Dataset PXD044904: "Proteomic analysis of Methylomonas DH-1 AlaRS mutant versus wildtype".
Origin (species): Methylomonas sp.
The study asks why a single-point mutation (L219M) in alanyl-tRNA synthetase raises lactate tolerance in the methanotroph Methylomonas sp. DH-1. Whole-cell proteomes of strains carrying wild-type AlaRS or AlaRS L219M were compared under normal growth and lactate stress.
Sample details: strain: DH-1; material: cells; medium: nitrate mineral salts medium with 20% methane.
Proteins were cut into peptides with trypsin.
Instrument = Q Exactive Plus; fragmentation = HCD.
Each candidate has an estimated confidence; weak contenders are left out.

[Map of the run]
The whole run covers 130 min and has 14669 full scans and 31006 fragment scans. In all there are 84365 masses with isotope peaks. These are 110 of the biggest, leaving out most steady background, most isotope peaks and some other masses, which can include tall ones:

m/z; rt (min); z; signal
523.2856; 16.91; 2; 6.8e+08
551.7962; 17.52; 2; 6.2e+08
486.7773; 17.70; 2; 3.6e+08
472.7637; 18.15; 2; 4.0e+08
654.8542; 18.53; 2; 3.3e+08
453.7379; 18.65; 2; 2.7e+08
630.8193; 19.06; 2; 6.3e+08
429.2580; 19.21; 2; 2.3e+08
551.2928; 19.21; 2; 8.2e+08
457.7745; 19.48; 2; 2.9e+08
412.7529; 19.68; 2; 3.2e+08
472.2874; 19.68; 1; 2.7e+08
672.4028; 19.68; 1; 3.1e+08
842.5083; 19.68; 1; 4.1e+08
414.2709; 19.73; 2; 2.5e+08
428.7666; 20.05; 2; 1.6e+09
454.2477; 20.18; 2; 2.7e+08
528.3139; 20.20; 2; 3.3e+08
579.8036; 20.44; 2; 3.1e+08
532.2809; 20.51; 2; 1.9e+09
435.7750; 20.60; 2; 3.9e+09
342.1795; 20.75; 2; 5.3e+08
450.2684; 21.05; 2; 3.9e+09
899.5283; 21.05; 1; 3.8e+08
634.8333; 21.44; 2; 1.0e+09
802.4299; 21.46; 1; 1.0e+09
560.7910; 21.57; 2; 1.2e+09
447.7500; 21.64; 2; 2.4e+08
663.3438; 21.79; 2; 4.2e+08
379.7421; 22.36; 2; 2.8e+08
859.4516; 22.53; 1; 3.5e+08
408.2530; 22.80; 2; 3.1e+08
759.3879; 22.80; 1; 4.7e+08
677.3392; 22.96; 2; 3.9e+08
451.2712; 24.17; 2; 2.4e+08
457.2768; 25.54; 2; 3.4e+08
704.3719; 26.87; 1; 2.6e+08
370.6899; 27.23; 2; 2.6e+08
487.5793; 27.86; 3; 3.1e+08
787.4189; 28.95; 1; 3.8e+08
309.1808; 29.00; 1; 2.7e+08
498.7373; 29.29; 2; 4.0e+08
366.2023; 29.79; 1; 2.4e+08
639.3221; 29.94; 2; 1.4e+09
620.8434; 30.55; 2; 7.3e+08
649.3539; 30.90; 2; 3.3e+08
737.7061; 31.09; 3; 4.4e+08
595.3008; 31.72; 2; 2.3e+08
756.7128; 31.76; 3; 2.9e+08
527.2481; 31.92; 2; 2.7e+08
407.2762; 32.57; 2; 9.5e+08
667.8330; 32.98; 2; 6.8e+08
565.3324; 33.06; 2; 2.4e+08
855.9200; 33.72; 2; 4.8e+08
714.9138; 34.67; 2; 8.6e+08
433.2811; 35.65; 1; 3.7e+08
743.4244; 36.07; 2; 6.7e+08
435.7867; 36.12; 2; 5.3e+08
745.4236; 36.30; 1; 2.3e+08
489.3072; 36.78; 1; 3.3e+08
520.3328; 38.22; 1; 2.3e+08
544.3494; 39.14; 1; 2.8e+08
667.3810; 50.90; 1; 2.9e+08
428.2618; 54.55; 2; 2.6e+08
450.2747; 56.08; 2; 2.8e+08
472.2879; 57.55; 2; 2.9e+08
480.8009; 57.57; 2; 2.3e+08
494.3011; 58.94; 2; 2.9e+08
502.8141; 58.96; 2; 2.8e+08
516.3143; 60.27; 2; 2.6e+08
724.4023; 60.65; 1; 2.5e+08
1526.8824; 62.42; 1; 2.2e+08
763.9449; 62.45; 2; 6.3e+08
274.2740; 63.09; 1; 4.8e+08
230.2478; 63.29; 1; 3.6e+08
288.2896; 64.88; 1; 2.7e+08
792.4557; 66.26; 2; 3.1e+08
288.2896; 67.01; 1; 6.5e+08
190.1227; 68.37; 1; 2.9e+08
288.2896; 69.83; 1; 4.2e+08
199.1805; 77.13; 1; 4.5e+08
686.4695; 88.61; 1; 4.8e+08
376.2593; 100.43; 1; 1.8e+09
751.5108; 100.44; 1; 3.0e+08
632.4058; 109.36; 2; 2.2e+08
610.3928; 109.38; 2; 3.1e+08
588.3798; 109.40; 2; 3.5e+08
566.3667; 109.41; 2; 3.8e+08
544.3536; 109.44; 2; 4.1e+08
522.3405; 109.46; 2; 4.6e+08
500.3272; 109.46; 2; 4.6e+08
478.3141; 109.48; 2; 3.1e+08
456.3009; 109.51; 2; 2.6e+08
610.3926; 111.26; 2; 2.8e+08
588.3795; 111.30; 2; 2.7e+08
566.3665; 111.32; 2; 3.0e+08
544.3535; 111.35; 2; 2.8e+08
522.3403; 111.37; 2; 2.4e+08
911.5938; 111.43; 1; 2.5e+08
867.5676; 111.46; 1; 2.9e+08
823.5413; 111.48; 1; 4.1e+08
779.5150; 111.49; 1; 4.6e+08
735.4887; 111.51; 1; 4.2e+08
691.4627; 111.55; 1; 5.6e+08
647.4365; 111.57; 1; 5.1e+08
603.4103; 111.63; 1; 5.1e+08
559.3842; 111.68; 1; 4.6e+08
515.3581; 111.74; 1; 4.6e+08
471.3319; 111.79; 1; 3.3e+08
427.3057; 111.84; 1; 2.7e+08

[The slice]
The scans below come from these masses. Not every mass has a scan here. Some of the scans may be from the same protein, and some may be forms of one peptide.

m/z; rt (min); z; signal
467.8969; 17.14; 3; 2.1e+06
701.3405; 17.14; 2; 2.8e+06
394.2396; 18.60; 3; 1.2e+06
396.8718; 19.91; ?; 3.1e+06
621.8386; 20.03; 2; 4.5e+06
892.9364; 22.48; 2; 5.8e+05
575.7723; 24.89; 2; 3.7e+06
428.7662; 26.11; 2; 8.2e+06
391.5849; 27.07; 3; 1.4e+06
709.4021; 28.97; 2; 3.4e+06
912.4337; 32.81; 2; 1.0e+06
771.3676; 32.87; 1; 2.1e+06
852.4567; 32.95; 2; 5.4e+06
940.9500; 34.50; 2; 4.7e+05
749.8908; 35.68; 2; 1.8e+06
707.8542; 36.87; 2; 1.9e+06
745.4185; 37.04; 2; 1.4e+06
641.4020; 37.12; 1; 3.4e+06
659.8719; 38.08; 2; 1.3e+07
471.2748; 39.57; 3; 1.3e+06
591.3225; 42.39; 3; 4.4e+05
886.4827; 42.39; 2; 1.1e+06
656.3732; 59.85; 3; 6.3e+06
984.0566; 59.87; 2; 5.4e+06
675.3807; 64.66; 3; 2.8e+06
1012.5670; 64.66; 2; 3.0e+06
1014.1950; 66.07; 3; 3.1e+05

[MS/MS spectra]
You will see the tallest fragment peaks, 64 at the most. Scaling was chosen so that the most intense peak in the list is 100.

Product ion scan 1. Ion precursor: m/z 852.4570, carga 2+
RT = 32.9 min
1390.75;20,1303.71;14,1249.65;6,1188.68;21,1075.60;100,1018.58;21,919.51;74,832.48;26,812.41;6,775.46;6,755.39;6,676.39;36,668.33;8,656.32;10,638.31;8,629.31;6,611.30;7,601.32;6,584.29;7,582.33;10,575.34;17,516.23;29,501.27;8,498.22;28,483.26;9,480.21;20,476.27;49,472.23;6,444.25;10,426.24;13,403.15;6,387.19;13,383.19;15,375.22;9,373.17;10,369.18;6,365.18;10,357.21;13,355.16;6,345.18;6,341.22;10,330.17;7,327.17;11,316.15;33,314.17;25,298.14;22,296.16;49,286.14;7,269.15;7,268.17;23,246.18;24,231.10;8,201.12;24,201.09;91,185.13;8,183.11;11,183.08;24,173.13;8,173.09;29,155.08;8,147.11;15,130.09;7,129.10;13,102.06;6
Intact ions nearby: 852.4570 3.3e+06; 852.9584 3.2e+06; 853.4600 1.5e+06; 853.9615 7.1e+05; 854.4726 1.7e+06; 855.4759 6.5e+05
Fragment ions: y1 +K at 147.11, y2 +V at 246.18, y3 +E at 375.22, y4 +T at 476.27, y5 +V at 575.34, y6 +T at 676.39, y7 +V at 775.46, y8 +G at 832.48, y9 +S at 919.51, y10 +V at 1018.58, y11 +G at 1075.60, y12 +I at 1188.68, y13 +D at 1303.71, y14 +S at 1390.75, b2 +EA at 201.09, b3 +L at 314.17, b5 +SD at 516.23, b6 +I at 629.31, y1-H2O at 129.10, y1-NH3 at 130.09, y3-H2O at 357.21, b2-H2O at 183.08, b3-H2O at 296.16, b4-H2O at 383.19, b5-H2O at 498.22, b6-H2O at 611.30, b7-H2O at 668.33, a1 at 102.06, a2 at 173.09, int. LS-CO at 173.13, int. LS-H2O at 183.11, int. AL at 185.13, int. LS at 201.12, int. TE at 231.10, int. DIG at 286.14, int. LSD-H2O at 298.14, int. LSD at 316.15, int. VTE at 330.17, int. SGVT at 345.18, int. SDIG at 373.17, int. ALSD at 387.19
Top candidate: EALSDIGVSGVTVTEVK
Estimated confidence: 0.99

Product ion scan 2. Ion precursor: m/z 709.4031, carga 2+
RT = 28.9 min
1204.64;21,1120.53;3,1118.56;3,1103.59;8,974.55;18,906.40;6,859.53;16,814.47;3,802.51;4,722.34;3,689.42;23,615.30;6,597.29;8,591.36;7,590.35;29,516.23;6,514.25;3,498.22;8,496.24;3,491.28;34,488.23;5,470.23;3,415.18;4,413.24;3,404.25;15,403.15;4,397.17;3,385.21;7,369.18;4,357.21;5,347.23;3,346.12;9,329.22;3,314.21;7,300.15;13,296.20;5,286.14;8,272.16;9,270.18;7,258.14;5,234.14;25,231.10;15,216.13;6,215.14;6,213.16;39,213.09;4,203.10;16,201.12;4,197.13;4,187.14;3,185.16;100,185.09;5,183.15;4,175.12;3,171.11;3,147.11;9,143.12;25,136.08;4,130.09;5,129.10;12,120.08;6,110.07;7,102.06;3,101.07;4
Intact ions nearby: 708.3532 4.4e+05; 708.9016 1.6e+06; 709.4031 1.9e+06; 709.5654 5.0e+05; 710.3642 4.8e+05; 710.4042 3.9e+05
Fragment ions: y1 +K at 147.11, y2 +S at 234.14, y3 +I at 347.23, y4 +G at 404.25, y5 +S at 491.28, y6 +V at 590.35, y7 +V at 689.42, y8 +L at 802.51, y9 +G at 859.53, y10 +D at 974.55, y11 +E at 1103.59, y12 +T at 1204.64, b2 +VI at 213.16, b3 +T at 314.21, b6 +EDG at 615.30, y1-H2O at 129.10, y1-NH3 at 130.09, y2-H2O at 216.13, y3-H2O at 329.22, b3-H2O at 296.20, b6-H2O at 597.29, a2 at 185.16, int. GL-CO at 143.12, int. GL at 171.11, int. IT-CO at 187.14, int. IT-H2O at 197.13, int. IS at 201.12, int. TE-CO at 203.10, int. TE-H2O at 213.09, int. IT at 215.14, int. TE at 231.10, int. SGI at 258.14, int. GLV at 270.18, int. DGL at 286.14, int. TED at 346.12, int. VSGI at 357.21, int. DGLV at 385.21, int. TEDG at 403.15, int. EDGL at 415.18, immonium E at 102.06
Top candidate: VITEDGLVVSGISK with an M+1 precursor
Estimated confidence: 0.99

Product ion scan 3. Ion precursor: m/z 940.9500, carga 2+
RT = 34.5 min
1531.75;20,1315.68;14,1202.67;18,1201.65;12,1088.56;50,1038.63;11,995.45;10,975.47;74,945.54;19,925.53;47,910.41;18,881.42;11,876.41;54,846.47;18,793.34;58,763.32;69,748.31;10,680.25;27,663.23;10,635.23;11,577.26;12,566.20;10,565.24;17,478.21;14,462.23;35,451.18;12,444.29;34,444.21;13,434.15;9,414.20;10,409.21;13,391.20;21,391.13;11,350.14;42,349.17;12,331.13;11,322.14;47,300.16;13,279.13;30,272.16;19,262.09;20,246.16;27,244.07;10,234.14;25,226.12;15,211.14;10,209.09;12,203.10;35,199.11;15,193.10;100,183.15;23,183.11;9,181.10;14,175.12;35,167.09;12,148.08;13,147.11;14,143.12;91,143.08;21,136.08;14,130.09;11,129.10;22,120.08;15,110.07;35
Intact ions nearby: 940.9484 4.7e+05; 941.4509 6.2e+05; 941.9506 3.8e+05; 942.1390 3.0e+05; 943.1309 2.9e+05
Fragment ions: y1 +R at 175.12, y2 +A at 246.16, y4 +SE at 462.23, y5 +D at 577.26, y7 +GE at 763.32, y8 +I at 876.41, y9 +V at 975.47, y10 +I at 1088.56, y11 +L at 1201.65, y12 +N at 1315.68, y14 +TD at 1531.75, b2 +[Carbamidomethyl]-YE at 350.14, b3 +T at 451.18, b5 +DN at 680.25, b6 +L at 793.34, b5-NH3 at 663.23, a1 at 193.10, a2 at 322.14, int. IGE at 300.16, int. TDN at 331.13, int. TDNL at 444.21, immonium Y at 136.08
Top candidate: [Carbamidomethyl]-YETDNLIVIGEDSEAR
Estimated confidence: 0.65
Could also be: YE[Carbamidomethyl]TDNLIVIGEDSEAR (0.05)
Too few site-determining ions to place the modification firmly.

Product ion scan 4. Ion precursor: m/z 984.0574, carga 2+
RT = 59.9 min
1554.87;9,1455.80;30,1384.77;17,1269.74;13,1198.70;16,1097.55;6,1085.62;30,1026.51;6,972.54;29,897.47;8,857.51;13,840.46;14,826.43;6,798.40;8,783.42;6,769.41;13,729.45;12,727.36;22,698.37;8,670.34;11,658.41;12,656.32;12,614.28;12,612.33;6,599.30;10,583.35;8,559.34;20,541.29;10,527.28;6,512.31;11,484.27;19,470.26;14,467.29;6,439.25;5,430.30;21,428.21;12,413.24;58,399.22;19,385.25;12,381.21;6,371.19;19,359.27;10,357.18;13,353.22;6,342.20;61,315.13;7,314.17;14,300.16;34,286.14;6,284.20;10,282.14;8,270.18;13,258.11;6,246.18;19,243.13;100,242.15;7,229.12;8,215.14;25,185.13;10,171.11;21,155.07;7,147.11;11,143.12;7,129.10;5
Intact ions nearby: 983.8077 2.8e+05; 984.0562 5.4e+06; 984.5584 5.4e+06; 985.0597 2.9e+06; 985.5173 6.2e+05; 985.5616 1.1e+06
Fragment ions: y1 +K at 147.11, y2 +V at 246.18, y3 +I at 359.27, y4 +A at 430.30, y5 +E at 559.34, y6 +V at 658.41, y7 +A at 729.45, y8 +Q at 857.51, y9 +D at 972.54, y10 +L at 1085.62, y11 +L at 1198.70, y12 +A at 1269.74, y13 +D at 1384.77, y14 +A at 1455.80, y15 +V at 1554.87, b2 +IE at 243.13, b3 +V at 342.20, b4 +A at 413.24, b5 +V at 512.31, b6 +A at 583.35, b7 +D at 698.37, b8 +A at 769.41, y1-H2O at 129.10, a2 at 215.14, a4 at 385.25, int. VA-CO at 143.12, int. VA at 171.11, int. AL at 185.13, int. EV at 229.12, int. AVA at 242.15, int. ADA at 258.11, int. VAV at 270.18, int. EVA-H2O at 282.14, int. AIV at 284.20, int. VAD at 286.14, int. EVA at 300.16, int. EAI at 314.17, int. DQA at 315.13, int. LDQ at 357.18, int. ADAL at 371.19, int. EVAV at 399.22, int. LDQA at 428.21, int. LLDQ at 470.26
Top candidate: IEVAVADALLDQAVEAIVK
Estimated confidence: 0.99

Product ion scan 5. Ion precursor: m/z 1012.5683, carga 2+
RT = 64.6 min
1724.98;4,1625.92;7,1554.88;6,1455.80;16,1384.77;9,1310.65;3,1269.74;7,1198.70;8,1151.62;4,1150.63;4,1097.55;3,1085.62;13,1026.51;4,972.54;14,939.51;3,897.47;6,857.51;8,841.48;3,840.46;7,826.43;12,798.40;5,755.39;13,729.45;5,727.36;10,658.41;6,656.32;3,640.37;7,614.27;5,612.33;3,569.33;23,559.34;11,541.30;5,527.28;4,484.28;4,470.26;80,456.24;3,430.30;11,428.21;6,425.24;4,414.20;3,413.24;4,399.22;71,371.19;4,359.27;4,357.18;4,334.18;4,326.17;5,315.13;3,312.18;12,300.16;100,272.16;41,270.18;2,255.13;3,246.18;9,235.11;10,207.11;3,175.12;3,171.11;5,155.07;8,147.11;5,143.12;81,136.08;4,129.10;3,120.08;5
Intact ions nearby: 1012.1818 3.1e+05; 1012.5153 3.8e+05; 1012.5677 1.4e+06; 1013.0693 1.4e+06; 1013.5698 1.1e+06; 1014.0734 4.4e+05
Relative to scan 4, this peptide measures about 57.02 Da heavier. Recurring here: scan 4's y8, y9, y10, y11, y12, y13, y14 and y15. Shifted by that mass: scan 4's b2 to 300.16, b3 to 399.22, b4 to 470.26, b5 to 569.33, b6 to 640.37.
Fragment ions: y1 +K at 147.11, y2 +V at 246.18, y3 +I at 359.27, y4 +A at 430.30, y5 +E at 559.34, y6 +V at 658.41, y7 +A at 729.45, y8 +Q at 857.51, y9 +D at 972.54, y10 +L at 1085.62, y11 +L at 1198.70, y12 +A at 1269.74, y13 +D at 1384.77, y14 +A at 1455.80, y15 +V at 1554.88, y16 +A at 1625.92, y17 +V at 1724.98, b1 +[Carbamidomethyl]-I at 171.11, b2 +E at 300.16, b3 +V at 399.22, b4 +A at 470.26, b5 +V at 569.33, b6 +A at 640.37, b7 +D at 755.39, b8 +A at 826.43, b9 +L at 939.51, y1-H2O at 129.10, a1 at 143.12, a2 at 272.16, int. VAV at 270.18, int. DQA at 315.13, int. LDQ at 357.18, int. ADAL at 371.19, int. DALL at 413.24, int. DQAV at 414.20, int. LDQA at 428.21
Top candidate: [Carbamidomethyl]-IEVAVADALLDQAVEAIVK
Estimated confidence: 0.90

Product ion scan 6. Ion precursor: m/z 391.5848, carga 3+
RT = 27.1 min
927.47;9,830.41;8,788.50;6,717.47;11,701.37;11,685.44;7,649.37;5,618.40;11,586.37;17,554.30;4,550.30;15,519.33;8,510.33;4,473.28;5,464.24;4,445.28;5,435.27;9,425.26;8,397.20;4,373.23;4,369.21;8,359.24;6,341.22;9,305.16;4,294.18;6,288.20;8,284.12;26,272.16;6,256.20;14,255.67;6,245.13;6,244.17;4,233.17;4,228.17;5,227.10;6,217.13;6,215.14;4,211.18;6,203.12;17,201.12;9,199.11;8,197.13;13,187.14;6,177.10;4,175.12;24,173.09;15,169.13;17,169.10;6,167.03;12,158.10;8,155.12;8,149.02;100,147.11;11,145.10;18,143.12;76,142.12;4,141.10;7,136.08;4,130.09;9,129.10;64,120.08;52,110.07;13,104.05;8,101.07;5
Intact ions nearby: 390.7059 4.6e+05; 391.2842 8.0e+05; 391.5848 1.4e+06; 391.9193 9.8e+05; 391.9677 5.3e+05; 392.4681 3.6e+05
Fragment ions: y1 +K at 147.11, y2 +F at 294.18, y4 +KP at 519.33, y5 +V at 618.40, y6 +V at 717.47, y6(2+) at 359.24, y7 +A at 788.50, y8(2+) +T at 445.28, y1-H2O at 129.10, y1-NH3 at 130.09, y3-H2O at 373.23, a1 at 143.12, a2 at 256.20, int. TAV at 272.16, immonium F at 120.08
Top candidate: [Carbamidomethyl]-LITAVVKPFK
Estimated confidence: 0.70

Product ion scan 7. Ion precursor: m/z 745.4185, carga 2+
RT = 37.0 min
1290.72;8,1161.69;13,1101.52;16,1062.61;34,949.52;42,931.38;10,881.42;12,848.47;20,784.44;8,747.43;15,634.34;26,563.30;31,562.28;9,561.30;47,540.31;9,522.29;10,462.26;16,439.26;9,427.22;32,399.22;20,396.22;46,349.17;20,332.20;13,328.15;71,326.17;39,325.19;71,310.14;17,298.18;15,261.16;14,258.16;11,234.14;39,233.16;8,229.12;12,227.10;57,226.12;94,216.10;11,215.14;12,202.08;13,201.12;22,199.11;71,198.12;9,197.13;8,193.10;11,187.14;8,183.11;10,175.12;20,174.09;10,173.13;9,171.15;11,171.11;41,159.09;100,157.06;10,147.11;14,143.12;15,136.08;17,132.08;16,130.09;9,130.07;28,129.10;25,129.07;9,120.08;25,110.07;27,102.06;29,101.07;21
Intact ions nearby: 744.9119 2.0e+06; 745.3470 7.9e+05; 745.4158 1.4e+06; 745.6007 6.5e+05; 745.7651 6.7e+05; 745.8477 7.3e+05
Fragment ions: y1 +K at 147.11, y2 +S at 234.14, y3 +D at 349.17, y4 +L at 462.26, y5 +T at 563.30, y6 +A at 634.34, y7 +L at 747.43, y8 +T at 848.47, y9 +T at 949.52, y10 +L at 1062.61, y12 +EV at 1290.72, b2 +TP at 199.11, b3 +E at 328.15, b4 +V at 427.22, b5 +L at 540.31, y1-H2O at 129.10, y1-NH3 at 130.09, b3-H2O at 310.14, b5-H2O at 522.29, a2 at 171.11, a4 at 399.22, int. PEV at 326.17, int. PEVL at 439.26, immonium E at 102.06
Top candidate: TPEVLTTLATLDSK with an M+1 precursor
Estimated confidence: 0.90

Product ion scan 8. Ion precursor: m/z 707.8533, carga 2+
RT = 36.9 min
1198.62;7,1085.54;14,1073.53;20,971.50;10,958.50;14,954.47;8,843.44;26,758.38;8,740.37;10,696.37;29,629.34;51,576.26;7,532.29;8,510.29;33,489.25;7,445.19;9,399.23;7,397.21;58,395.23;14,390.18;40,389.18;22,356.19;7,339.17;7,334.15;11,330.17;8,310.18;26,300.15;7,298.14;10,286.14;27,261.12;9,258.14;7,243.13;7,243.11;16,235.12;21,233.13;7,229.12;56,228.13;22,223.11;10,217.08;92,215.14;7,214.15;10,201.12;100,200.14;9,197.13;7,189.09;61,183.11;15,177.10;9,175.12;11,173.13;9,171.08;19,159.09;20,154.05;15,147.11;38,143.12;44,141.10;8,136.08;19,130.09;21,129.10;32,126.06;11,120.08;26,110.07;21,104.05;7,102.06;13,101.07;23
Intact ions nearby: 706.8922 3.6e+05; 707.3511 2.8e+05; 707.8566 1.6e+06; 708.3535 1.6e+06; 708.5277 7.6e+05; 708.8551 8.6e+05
Fragment ions: y1 +K at 147.11, y2 +Y at 310.18, y3 +S at 397.21, y4 +L at 510.29, y5 +W at 696.37, y6 +F at 843.44, y7 +Q at 971.50, y8 +N at 1085.54, y9 +L at 1198.62, b2 +SE at 217.08, b3 +L at 330.17, y1-H2O at 129.10, y1-NH3 at 130.09, y7-NH3 at 954.47, a2 at 189.09, int. LNQ at 356.19, int. NQFW at 576.26, immonium Q at 101.07, immonium E at 102.06, immonium F at 120.08, immonium Y at 136.08, immonium W at 159.09
Top candidate: SELNQFWLSYK
Estimated confidence: 0.99

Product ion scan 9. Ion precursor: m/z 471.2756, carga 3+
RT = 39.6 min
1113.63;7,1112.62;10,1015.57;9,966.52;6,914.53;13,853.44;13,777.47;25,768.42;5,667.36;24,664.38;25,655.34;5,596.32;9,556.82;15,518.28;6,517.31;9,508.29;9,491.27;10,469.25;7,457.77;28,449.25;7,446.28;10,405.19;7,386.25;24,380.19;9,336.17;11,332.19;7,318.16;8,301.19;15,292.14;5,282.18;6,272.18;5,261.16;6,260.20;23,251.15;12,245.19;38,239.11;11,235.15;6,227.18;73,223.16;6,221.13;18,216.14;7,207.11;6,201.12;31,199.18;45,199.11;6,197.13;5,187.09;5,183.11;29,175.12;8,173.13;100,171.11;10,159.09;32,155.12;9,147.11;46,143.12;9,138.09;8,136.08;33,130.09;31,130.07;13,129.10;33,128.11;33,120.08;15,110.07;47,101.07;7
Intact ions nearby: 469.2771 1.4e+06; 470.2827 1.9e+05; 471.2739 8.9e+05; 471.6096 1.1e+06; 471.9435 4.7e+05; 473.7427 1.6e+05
Fragment ions: y1 +K at 147.11, y2 +L at 260.20, y3 +W at 446.28, y4 +A at 517.31, y5 +F at 664.38, y6 +L at 777.47, y7 +H at 914.53, y7(2+) at 457.77, y8 +T at 1015.57, y8(2+) at 508.29, y9 +P at 1112.62, y9(2+) at 556.82, b2 +VT at 201.12, y1-H2O at 129.10, y1-NH3 at 130.09, y7-NH3(2+) at 449.25, b2-H2O at 183.11, b3-H2O at 282.18, a2 at 173.13, int. PT-CO at 171.11, int. VP at 197.13, int. PT at 199.11, int. HL-CO at 223.16, int. TH at 239.11, int. HL at 251.15, int. LF at 261.16, int. PTH-H2O at 318.16, int. LFA at 332.19, int. PTH at 336.17, int. FAW at 405.19, int. HLFA at 469.25, int. LFAW at 518.28, int. PTHLF at 596.32, int. PTHLFA at 667.36, immonium H at 110.07, immonium F at 120.08, immonium W at 159.09
Top candidate: VTVPTHLFAWLK
Estimated confidence: 0.99

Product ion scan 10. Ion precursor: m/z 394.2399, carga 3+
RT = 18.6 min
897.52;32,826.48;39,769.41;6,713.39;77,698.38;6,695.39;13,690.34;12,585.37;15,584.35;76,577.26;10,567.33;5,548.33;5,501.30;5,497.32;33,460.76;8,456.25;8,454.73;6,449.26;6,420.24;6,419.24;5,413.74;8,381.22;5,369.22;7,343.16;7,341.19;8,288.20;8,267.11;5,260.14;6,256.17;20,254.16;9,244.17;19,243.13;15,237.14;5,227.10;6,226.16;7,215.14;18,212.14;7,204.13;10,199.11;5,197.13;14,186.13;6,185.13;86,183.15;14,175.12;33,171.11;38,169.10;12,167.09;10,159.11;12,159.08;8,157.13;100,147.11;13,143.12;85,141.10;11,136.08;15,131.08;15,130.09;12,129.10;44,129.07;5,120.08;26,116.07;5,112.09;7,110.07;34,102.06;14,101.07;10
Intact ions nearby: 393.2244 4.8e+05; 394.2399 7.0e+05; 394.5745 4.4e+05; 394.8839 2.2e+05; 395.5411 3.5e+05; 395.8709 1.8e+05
Fragment ions: y1 +K at 147.11, y2 +P at 244.17, y4 +PR at 497.32, y5 +S at 584.35, y6 +E at 713.39, y7 +L at 826.48, y7(2+) at 413.74, y8 +A at 897.52, y8(2+) at 449.26, b2 +VA at 171.11, y1-H2O at 129.10, y1-NH3 at 130.09, y2-H2O at 226.16, y5-NH3 at 567.33, y6-H2O at 695.39, b9-NH3(2+) at 460.76, a2 at 143.12, int. ALA at 256.17, int. SPR at 341.19, immonium E at 102.06, immonium R-NH3 at 112.09
Top candidate: VALALESPRPK
Estimated confidence: 0.99

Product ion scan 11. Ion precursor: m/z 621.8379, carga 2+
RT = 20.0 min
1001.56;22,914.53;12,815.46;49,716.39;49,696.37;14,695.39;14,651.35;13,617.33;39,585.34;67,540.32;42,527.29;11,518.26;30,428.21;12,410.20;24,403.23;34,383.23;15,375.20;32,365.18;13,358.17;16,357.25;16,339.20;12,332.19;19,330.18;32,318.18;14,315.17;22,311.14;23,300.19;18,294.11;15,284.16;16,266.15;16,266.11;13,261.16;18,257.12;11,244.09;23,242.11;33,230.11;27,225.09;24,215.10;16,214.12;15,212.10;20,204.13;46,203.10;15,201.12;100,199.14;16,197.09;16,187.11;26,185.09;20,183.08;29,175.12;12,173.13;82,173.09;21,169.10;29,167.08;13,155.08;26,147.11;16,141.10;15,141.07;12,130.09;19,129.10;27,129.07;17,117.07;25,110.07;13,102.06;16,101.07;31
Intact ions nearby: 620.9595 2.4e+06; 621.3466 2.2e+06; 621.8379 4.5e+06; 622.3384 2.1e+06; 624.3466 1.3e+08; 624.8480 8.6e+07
Fragment ions: y1 +K at 147.11, y2 +G at 204.13, y3 +Q at 332.19, y4 +A at 403.23, y5 +D at 518.26, y6 +V at 617.33, y7 +V at 716.39, y8 +V at 815.46, y9 +V at 914.53, y10 +S at 1001.56, b2 +[Carbamidomethyl]-SP at 242.11, b4 +SV at 428.21, b5 +V at 527.29, y1-H2O at 129.10, y1-NH3 at 130.09, y2-NH3 at 187.11, y3-NH3 at 315.17, b3-H2O at 311.14, b4-H2O at 410.20, a1 at 117.07, a2 at 214.12, int. AQG at 257.12, int. PSV-H2O at 266.15, int. PSV at 284.16, immonium Q at 101.07
Top candidate: [Carbamidomethyl]-SPSVVVVDAQGK
Estimated confidence: 0.65

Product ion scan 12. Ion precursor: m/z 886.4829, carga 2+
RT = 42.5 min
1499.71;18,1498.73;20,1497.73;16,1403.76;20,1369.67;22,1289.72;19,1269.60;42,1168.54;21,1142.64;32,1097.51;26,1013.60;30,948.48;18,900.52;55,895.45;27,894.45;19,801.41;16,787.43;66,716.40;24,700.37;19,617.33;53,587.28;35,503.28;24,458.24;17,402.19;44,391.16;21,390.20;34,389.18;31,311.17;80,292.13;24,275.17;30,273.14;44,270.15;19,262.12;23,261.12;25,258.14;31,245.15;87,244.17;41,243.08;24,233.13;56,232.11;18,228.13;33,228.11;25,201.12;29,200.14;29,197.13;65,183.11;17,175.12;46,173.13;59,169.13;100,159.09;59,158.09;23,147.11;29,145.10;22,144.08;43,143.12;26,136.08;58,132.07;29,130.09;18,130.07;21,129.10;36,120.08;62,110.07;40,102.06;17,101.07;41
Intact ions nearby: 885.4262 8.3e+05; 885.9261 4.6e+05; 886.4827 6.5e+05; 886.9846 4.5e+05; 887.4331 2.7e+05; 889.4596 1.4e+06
Fragment ions: y1 +K at 147.11, y2 +Q at 275.17, y3 +D at 390.20, y4 +L at 503.28, y5 +N at 617.33, y6 +V at 716.40, y7 +A at 787.43, y8 +I at 900.52, y9 +I at 1013.60, y10 +E at 1142.64, y11 +F at 1289.72, y12 +N at 1403.76, b3 +TAP at 270.15, y1-H2O at 129.10, y1-NH3 at 130.09, y2-NH3 at 258.14, a2 at 145.10, int. PVN at 311.17, int. NFE at 391.16, int. PVNF at 458.24, int. PVNFE at 587.28, int. PVNFEI at 700.37, immonium Q at 101.07, immonium E at 102.06, immonium F at 120.08
Top candidate: TAPVNFEIIAVNLDQK
Estimated confidence: 0.99

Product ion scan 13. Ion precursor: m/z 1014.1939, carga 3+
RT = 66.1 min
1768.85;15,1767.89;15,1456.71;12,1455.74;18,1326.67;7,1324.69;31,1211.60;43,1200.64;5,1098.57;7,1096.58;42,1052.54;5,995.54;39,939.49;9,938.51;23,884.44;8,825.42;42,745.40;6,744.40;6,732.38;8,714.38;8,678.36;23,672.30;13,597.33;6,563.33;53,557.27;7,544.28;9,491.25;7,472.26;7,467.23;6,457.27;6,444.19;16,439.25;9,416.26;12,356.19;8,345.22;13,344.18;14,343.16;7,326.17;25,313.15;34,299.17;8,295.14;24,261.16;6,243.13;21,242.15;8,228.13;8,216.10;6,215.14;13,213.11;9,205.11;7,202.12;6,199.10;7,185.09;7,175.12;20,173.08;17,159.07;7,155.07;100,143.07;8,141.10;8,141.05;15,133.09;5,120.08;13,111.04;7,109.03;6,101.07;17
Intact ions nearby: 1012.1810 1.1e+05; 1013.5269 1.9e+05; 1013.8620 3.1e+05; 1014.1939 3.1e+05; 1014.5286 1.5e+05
Fragment ions: y1 +R at 175.12, y3 +GL at 345.22, y4 +A at 416.26, y5 +F at 563.33, y6 +D at 678.36, y7 +F at 825.42, y8 +L at 938.51, y9 +G at 995.54, y10 +T at 1096.58, y11 +D at 1211.60, y12 +L at 1324.69, y13 +M at 1455.74, y16 +PSQ at 1767.89, y16(2+) at 884.44, b2 +IE at 243.13, b3 +T at 344.18, b4 +I at 457.27, b7 +FAG at 732.38, b11 at 1200.64, b3-H2O at 326.17, b4-H2O at 439.25, b7-H2O at 714.38, a2 at 215.14, int. PS at 185.09, int. SQ at 216.10, int. NI at 228.13, int. LQ at 242.15, int. IF at 261.16, int. PSQ-H2O at 295.14, int. GLQ at 299.17, int. PSQ at 313.15, int. LQN at 356.19, int. PSQM at 444.19, int. ETIF at 491.25, int. PSQML at 557.27, int. PSQMLD at 672.30, immonium Q at 101.07, immonium F at 120.08
Top candidate: IETIFAGLQNIAPSQMLDTGLFDFAGLR with an M+2 precursor
Estimated confidence: 0.98

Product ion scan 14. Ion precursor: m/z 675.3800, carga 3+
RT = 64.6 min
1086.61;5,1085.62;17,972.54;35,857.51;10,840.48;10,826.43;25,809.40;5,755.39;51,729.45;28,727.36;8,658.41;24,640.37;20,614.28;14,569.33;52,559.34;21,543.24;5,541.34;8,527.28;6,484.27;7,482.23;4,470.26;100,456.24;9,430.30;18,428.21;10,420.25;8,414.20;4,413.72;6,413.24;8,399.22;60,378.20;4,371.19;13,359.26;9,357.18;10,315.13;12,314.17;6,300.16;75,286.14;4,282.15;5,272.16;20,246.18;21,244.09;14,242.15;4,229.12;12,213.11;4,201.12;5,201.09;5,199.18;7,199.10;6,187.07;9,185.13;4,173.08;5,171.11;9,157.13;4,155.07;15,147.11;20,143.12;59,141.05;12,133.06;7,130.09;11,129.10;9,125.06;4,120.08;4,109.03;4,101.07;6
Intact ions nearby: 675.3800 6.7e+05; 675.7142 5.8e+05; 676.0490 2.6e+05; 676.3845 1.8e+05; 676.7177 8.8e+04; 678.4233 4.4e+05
The same neutral mass as scan 5, in a different charge state and at about the same time. Recurring here: scan 5's y3, y4, y5, y6, y7, y8, y9 and y10.
Fragment ions: y1 +K at 147.11, y2 +V at 246.18, y3 +I at 359.26, y4 +A at 430.30, y5 +E at 559.34, y6 +V at 658.41, y7 +A at 729.45, y8 +Q at 857.51, y9 +D at 972.54, y10 +L at 1085.62, b1 +[Carbamidomethyl]-I at 171.11, b2 +E at 300.16, b3 +V at 399.22, b4 +A at 470.26, b5 +V at 569.33, b6 +A at 640.37, b7 +D at 755.39, b8 +A at 826.43, y1-H2O at 129.10, y1-NH3 at 130.09, y8-NH3 at 840.48, y8-H2O(2+) at 420.25, b2-H2O at 282.15, a1 at 143.12, a2 at 272.16, int. AL-CO at 157.13, int. AL at 185.13, int. AD at 187.07, int. EA at 201.09, int. EV-CO at 201.12, int. EV at 229.12, int. AVA at 242.15, int. DQ at 244.09, int. VAD at 286.14, int. EAI at 314.17, int. DQA at 315.13, int. LDQ at 357.18, int. ADAL at 371.19, int. DALL at 413.24, int. DQAV at 414.20, int. LDQA at 428.21, immonium Q at 101.07
Top candidate: [Carbamidomethyl]-IEVAVADALLDQAVEAIVK
Estimated confidence: 0.90

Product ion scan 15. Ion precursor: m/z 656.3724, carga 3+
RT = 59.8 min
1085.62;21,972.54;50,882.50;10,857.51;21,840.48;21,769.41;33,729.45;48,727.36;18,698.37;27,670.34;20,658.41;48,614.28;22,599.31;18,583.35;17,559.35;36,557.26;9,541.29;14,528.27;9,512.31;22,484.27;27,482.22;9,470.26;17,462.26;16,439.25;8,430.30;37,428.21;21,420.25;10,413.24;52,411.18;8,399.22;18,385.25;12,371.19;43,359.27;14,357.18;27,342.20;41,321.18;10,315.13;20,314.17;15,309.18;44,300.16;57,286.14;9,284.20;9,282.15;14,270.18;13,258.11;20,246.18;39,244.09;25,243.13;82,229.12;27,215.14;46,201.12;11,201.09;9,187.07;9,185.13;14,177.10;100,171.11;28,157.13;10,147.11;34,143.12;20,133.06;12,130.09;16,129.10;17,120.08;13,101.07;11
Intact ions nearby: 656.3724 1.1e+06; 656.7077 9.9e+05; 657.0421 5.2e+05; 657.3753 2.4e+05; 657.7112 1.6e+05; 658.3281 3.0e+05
The same neutral mass as scan 4, at another charge and at about the same time. Recurring here: that scan's y3, y4, y5, y6, y7, y8, y9 and y10.
Fragment ions: y1 +K at 147.11, y2 +V at 246.18, y3 +I at 359.27, y4 +A at 430.30, y5 +E at 559.35, y6 +V at 658.41, y7 +A at 729.45, y8 +Q at 857.51, y9 +D at 972.54, y10 +L at 1085.62, b2 +IE at 243.13, b3 +V at 342.20, b4 +A at 413.24, b5 +V at 512.31, b6 +A at 583.35, b7 +D at 698.37, b8 +A at 769.41, b9 +L at 882.50, y1-H2O at 129.10, y1-NH3 at 130.09, y8-NH3 at 840.48, y8-H2O(2+) at 420.25, a2 at 215.14, int. VA-CO at 143.12, int. AL-CO at 157.13, int. VA at 171.11, int. AL at 185.13, int. AD at 187.07, int. EA at 201.09, int. EV-CO at 201.12, int. EV at 229.12, int. DQ at 244.09, int. ADA at 258.11, int. VAV at 270.18, int. EVA-H2O at 282.15, int. AIV at 284.20, int. VAD at 286.14, int. EVA at 300.16, int. EAI at 314.17, int. DQA at 315.13, int. LDQ at 357.18, int. ADAL at 371.19, int. EVAV at 399.22, int. LDQA at 428.21, int. LLDQ at 470.26, immonium Q at 101.07
Top candidate: IEVAVADALLDQAVEAIVK
Estimated confidence: 0.99

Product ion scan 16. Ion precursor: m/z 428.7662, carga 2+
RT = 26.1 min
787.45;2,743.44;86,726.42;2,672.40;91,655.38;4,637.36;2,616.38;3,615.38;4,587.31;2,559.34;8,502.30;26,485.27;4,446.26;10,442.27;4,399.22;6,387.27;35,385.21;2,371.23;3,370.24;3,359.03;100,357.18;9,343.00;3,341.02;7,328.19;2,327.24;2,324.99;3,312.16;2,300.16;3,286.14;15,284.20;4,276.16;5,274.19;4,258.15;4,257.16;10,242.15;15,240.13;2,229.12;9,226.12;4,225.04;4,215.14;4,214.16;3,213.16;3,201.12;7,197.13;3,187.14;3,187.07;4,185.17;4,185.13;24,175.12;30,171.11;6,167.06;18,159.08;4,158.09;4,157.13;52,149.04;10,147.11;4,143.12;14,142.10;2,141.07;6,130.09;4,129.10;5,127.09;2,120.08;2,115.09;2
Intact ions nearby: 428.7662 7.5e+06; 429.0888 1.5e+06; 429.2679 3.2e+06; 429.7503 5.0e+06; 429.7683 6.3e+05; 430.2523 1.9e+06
Fragment ions: y1 +R at 175.12, y2 +V at 274.19, y3 +I at 387.27, y4 +D at 502.30, y5 +I at 615.38, y6 +G at 672.40, y7 +A at 743.44, b2 +LA at 185.13, b3 +G at 242.15, y1-NH3 at 158.09, y2-NH3 at 257.16, y3-NH3 at 370.24, y4-NH3 at 485.27, y6-NH3 at 655.38, y7-NH3 at 726.42, a2 at 157.13, a3 at 214.16, int. GI-CO at 143.12, int. GI at 171.11, int. IV-CO at 185.17, int. ID-CO at 201.12, int. IV at 213.16, int. ID at 229.12, int. GID at 286.14, int. DIV at 328.19, int. AGID at 357.18, int. GIDI at 399.22
Top candidate: LAGIDIVR
Estimated confidence: 0.50
Could also be: LAIGDIVR (0.25)
The order of two neighbouring residues is in doubt.

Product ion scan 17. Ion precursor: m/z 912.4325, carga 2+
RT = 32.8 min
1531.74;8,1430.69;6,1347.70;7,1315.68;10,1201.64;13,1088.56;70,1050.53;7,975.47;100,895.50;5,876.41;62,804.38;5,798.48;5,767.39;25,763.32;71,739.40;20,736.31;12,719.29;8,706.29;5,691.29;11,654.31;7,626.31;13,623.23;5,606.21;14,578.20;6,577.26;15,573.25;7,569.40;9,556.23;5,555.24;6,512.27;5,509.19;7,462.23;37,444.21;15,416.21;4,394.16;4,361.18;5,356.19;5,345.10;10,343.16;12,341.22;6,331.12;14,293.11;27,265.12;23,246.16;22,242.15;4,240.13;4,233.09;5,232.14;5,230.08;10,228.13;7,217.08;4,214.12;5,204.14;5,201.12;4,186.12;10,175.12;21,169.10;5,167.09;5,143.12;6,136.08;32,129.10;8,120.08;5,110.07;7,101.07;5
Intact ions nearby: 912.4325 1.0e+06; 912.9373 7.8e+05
Fragment ions: y1 +R at 175.12, y2 +A at 246.16, y4 +SE at 462.23, y5 +D at 577.26, y7 +GE at 763.32, y8 +I at 876.41, y9 +V at 975.47, y10 +I at 1088.56, y11 +L at 1201.64, y12 +N at 1315.68, b2 +YE at 293.11, b3 +T at 394.16, b4 +D at 509.19, b5 +N at 623.23, b6 +L at 736.31, b5-NH3 at 606.21, b6-NH3 at 719.29, a2 at 265.12, int. TD at 217.08, int. NL at 228.13, int. DN at 230.08, int. TDN at 331.12, int. NLI at 341.22, int. DNL at 343.16, int. TDNL at 444.21, immonium Y at 136.08
Top candidate: YETDNLIVIGEDSEAR
Estimated confidence: 0.99

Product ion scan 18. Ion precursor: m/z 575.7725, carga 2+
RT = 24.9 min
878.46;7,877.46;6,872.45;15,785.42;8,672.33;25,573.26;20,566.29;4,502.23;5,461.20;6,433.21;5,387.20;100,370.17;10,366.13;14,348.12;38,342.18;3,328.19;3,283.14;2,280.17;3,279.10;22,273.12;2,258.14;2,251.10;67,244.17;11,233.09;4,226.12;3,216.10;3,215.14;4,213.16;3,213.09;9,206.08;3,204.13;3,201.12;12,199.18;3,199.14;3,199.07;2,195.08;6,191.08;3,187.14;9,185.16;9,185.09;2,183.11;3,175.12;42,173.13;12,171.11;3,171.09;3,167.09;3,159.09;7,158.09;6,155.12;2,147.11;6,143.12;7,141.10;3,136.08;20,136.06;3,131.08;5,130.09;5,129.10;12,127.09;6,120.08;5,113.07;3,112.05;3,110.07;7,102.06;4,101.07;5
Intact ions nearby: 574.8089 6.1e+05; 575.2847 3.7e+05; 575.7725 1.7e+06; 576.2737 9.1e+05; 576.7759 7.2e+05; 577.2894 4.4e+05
Fragment ions: y1 +R at 175.12, y3 +PD at 387.20, y4 +D at 502.23, y5 +A at 573.26, y6 +V at 672.33, y7 +L at 785.42, y8 +S at 872.45, b2 +DY at 279.10, b3 +S at 366.13, y1-NH3 at 158.09, y2-NH3 at 273.12, y3-NH3 at 370.17, b3-H2O at 348.12, b4-H2O at 461.20, a2 at 251.10, int. VA-CO at 143.12, int. VA at 171.11, int. SL-CO at 173.13, int. SL-H2O at 183.11, int. DP-CO at 185.09, int. LV-CO at 185.16, int. SL at 201.12, int. DP at 213.09, int. LV at 213.16, immonium Y at 136.08
Top candidate: DYSLVADPDR
Estimated confidence: 0.99

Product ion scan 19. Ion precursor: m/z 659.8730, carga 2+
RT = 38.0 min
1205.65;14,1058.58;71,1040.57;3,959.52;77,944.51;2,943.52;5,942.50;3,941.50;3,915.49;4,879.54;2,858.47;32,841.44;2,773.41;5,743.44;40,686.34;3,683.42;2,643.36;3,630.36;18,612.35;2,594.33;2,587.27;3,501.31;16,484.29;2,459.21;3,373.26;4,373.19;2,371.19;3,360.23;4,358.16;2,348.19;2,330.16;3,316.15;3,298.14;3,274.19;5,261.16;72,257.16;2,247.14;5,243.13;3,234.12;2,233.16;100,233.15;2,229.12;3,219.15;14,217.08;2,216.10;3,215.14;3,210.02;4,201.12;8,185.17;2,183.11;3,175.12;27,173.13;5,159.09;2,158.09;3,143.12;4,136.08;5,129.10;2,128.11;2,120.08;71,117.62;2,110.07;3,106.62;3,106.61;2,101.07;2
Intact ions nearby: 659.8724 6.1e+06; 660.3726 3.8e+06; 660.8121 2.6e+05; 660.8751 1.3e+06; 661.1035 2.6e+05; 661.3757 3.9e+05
Fragment ions: y1 +R at 175.12, y2 +V at 274.19, y3 +V at 373.26, y4 +Q at 501.31, y5 +E at 630.36, y6 +L at 743.44, y7 +D at 858.47, y8 +T at 959.52, y9 +V at 1058.58, y10 +F at 1205.65, b2 +IF at 261.16, b3 +V at 360.23, y1-NH3 at 158.09, y2-NH3 at 257.16, y4-NH3 at 484.29, y5-H2O at 612.35, y7-NH3 at 841.44, y8-H2O at 941.50, y8-NH3 at 942.50, y9-H2O at 1040.57, y10-H2O(2+) at 594.33, a2 at 233.16, int. VT-CO at 173.13, int. VT-H2O at 183.11, int. VT at 201.12, int. LE-CO at 215.14, int. TD at 217.08, int. FV-CO at 219.15, int. DL at 229.12, int. LE at 243.13, int. FV at 247.14, int. VTD-H2O at 298.14, int. VTD at 316.15, int. TDL at 330.16, int. FVT at 348.19, int. DLE at 358.16, int. LEQ at 371.19, int. TDLE at 459.21, immonium Q at 101.07, immonium F at 120.08
Top candidate: IFVTDLEQVVR
Estimated confidence: 0.99

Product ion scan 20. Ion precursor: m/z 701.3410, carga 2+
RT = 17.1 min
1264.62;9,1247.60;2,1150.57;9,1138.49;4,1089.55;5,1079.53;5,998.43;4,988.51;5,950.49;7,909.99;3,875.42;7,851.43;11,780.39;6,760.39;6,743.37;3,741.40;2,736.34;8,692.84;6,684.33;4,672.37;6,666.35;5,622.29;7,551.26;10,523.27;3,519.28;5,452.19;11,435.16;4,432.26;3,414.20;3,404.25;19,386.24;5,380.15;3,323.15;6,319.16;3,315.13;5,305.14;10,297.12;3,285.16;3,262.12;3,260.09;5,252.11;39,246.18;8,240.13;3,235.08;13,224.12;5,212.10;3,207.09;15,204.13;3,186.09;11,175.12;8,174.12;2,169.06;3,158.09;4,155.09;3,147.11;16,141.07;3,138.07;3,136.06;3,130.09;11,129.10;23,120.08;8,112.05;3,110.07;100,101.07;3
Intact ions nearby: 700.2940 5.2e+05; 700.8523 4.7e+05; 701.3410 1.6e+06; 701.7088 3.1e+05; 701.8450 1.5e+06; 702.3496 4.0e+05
Fragment ions: y1 +K at 147.11, y2 +V at 246.18, y4 +GT at 404.25, y5 +D at 519.28, y6 +F at 666.35, y7 +N at 780.39, y8 +A at 851.43, y9 +V at 950.49, y10 +E at 1079.53, y11 +A at 1150.57, y12 +N at 1264.62, b2 +HN at 252.11, b3 +A at 323.15, b4 +E at 452.19, b5 +V at 551.26, b6 +A at 622.29, b7 +N at 736.34, b9 +FD at 998.43, y1-H2O at 129.10, y1-NH3 at 130.09, y4-H2O at 386.24, y12-NH3 at 1247.60, b2-NH3 at 235.08, b3-H2O at 305.14, b4-NH3 at 435.16, b11-H2O at 1138.49, a2 at 224.12, a5 at 523.27, int. NA-CO at 158.09, int. NA at 186.09, int. NF at 262.12, int. VAN at 285.16, int. NAE-H2O at 297.12, int. NAE at 315.13, int. NAEV at 414.20, immonium H at 110.07, immonium F at 120.08
Top candidate: HNAEVANFDGTVK
Estimated confidence: 0.99

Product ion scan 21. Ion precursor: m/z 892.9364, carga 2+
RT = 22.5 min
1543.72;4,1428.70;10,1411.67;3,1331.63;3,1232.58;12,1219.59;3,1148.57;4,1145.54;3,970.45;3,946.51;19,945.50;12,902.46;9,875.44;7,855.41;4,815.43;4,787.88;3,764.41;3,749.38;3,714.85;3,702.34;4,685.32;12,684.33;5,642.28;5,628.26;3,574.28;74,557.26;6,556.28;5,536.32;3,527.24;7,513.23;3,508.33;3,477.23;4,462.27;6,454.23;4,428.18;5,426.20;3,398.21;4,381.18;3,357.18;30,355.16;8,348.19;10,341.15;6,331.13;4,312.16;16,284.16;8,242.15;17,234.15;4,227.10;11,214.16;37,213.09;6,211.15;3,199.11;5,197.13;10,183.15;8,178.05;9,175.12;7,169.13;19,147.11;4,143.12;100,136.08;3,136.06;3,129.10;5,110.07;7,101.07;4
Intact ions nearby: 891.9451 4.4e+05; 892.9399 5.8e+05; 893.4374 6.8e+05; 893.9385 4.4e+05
Fragment ions: y1 +K at 147.11, y2 +S at 234.15, y3 +N at 348.19, y4 +E at 477.23, y5 +P at 574.28, y6 +Q at 702.34, y7 +L at 815.43, y8 +S at 902.46, y10 +NE at 1145.54, y11 +S at 1232.58, y13 +PV at 1428.70, y13(2+) at 714.85, y14 +D at 1543.72, b2 +[Carbamidomethyl]-LA at 242.15, b3 +D at 357.18, b4 +P at 454.23, b9 at 970.45, y1-H2O at 129.10, y5-H2O at 556.28, y5-NH3 at 557.26, y6-H2O at 684.33, y6-NH3 at 685.32, y13-NH3 at 1411.67, a1 at 143.12, a2 at 214.16, int. PV-CO at 169.13, int. PV at 197.13, int. PE-CO at 199.11, int. DP at 213.09, int. PE at 227.10, int. PVS at 284.16, int. DPV at 312.16, int. PEN at 341.15, int. QPE at 355.16, int. PVSN at 398.21, int. PENS at 428.18, int. PVSNE at 527.24, immonium Q at 101.07
Top candidate: [Carbamidomethyl]-LADPVSNESLQPENSK
Estimated confidence: 0.70

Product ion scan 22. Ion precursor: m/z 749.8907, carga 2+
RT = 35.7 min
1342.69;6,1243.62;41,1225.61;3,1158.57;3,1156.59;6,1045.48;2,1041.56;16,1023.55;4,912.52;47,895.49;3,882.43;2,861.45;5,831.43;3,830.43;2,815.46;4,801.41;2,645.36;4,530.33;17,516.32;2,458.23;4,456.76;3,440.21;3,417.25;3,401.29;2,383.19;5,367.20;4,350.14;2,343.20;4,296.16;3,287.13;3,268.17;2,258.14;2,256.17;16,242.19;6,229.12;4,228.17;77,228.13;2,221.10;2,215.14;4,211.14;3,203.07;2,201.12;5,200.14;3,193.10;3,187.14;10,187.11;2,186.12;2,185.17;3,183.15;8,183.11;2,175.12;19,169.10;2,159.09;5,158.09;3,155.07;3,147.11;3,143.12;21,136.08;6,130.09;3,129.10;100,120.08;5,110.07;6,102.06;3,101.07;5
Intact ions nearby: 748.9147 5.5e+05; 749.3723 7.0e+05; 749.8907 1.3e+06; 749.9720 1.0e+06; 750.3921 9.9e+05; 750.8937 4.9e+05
Fragment ions: y1 +R at 175.12, y3 +LE at 417.25, y4 +I at 530.33, y5 +D at 645.36, y7 +GL at 815.46, y8 +P at 912.52, y8(2+) at 456.76, y9 +E at 1041.56, y10 +D at 1156.59, y11 +S at 1243.62, y12 +V at 1342.69, b2 +[Carbamidomethyl]-VV at 256.17, b3 +S at 343.20, b4 +D at 458.23, y1-NH3 at 158.09, y2-NH3 at 287.13, y8-NH3 at 895.49, y9-H2O at 1023.55, y11-H2O at 1225.61, b4-H2O at 440.21, a1 at 129.10, a2 at 228.17, int. VS-H2O at 169.10, int. VS at 187.11, int. LD-CO at 201.12, int. SD at 203.07, int. LD at 229.12, int. PGL at 268.17, int. PGLD at 383.19, immonium E at 102.06
Top candidate: [Carbamidomethyl]-VVSDEPGLDILER
Estimated confidence: 0.85

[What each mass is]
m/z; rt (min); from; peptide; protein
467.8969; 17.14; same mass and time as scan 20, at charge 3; HNAEVANFDGTVK; Copper resistance protein C (A0A177NBW9)
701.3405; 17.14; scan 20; HNAEVANFDGTVK; Copper resistance protein C (A0A177NBW9)
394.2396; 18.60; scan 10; VALALESPRPK; Short-chain dehydrogenase/reductase (A0A177ND18)
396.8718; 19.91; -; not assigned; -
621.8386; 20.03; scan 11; [Carbamidomethyl]-SPSVVVVDAQGK (uncertain); Copper resistance protein C (A0A177NBW9), if the peptide is right
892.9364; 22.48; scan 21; [Carbamidomethyl]-LADPVSNESLQPENSK (uncertain); Ubiquinol-cytochrome c reductase iron-sulfur subunit (A0A177NJ04), if the peptide is right
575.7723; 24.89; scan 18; DYSLVADPDR; Alginate export domain-containing protein (A0AA91DBI0)
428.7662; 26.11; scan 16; LAGIDIVR (only a guess); -
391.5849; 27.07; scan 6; [Carbamidomethyl]-LITAVVKPFK (uncertain); Transcriptional regulator (A0A177NKH3), if the peptide is right
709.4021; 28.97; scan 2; VITEDGLVVSGISK with an M+1 precursor; Copper resistance protein C (A0A177NBW9)
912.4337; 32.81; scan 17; YETDNLIVIGEDSEAR; Ubiquinol-cytochrome c reductase iron-sulfur subunit (A0A177NJ04)
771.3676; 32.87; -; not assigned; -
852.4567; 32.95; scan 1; EALSDIGVSGVTVTEVK; Transcriptional regulator (A0A177NKH3)
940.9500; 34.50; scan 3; [Carbamidomethyl]-YETDNLIVIGEDSEAR (uncertain); Ubiquinol-cytochrome c reductase iron-sulfur subunit (A0A177NJ04), if the peptide is right
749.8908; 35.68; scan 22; [Carbamidomethyl]-VVSDEPGLDILER; ttcA
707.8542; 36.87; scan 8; SELNQFWLSYK; Alginate export domain-containing protein (A0AA91DBI0)
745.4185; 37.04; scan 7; TPEVLTTLATLDSK with an M+1 precursor; Ubiquinol-cytochrome c reductase iron-sulfur subunit (A0A177NJ04)
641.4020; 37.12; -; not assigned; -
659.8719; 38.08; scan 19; IFVTDLEQVVR; Transcriptional regulator (A0A177NKH3)
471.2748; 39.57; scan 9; VTVPTHLFAWLK; Short-chain dehydrogenase/reductase (A0A177ND18)
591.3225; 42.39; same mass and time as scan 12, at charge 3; TAPVNFEIIAVNLDQK; ttcA
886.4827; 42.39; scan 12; TAPVNFEIIAVNLDQK; ttcA
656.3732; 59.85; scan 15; IEVAVADALLDQAVEAIVK; Transcriptional regulator (A0A177NKH3)
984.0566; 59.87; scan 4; IEVAVADALLDQAVEAIVK; Transcriptional regulator (A0A177NKH3)
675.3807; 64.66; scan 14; [Carbamidomethyl]-IEVAVADALLDQAVEAIVK; Transcriptional regulator (A0A177NKH3)
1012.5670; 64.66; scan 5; [Carbamidomethyl]-IEVAVADALLDQAVEAIVK; Transcriptional regulator (A0A177NKH3)
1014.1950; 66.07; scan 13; IETIFAGLQNIAPSQMLDTGLFDFAGLR with an M+2 precursor; ttcA

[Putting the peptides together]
- Scans 1, 4, 5, 14, 15 and 19: 3 peptides of Transcriptional regulator (A1356_04320, A0A177NKH3, Methylomonas koyamae). These scans cover residues 18-34, 61-79 and 91-101 of its 112 residues. Scan 6 may belong here too.
- Scans 2 and 20: 2 peptides of Copper resistance protein C (A1507_13845, A0A177NBW9, Methylomonas koyamae). These scans cover residues 33-45 and 102-115 of its 129 residues. Scan 11 may belong here too.
- Scans 7 and 17: 2 peptides of Ubiquinol-cytochrome c reductase iron-sulfur subunit (A1356_01200, A0A177NJ04, Methylomonas koyamae). These scans cover residues 78-91 and 182-197 of its 199 residues. Scans 3 and 21 may belong here too.
- Scans 8 and 18: 2 peptides of Alginate export domain-containing protein (A1356_15175, A0AA91DBI0, Methylomonas koyamae). These scans cover residues 125-145 of its 439 residues.
- Scans 9 and 10: 2 peptides of Short-chain dehydrogenase/reductase (A1507_12965, A0A177ND18, Methylomonas koyamae). These scans cover residues 235-245 and 250-261 of its 277 residues.
- Scans 12, 13 and 22: 3 peptides of tRNA-cytidine(32) 2-sulfurtransferase (ttcA, A0A291IL22, Methylomonas koyamae). These scans cover residues 62-77, 236-263 and 273-285 of its 285 residues.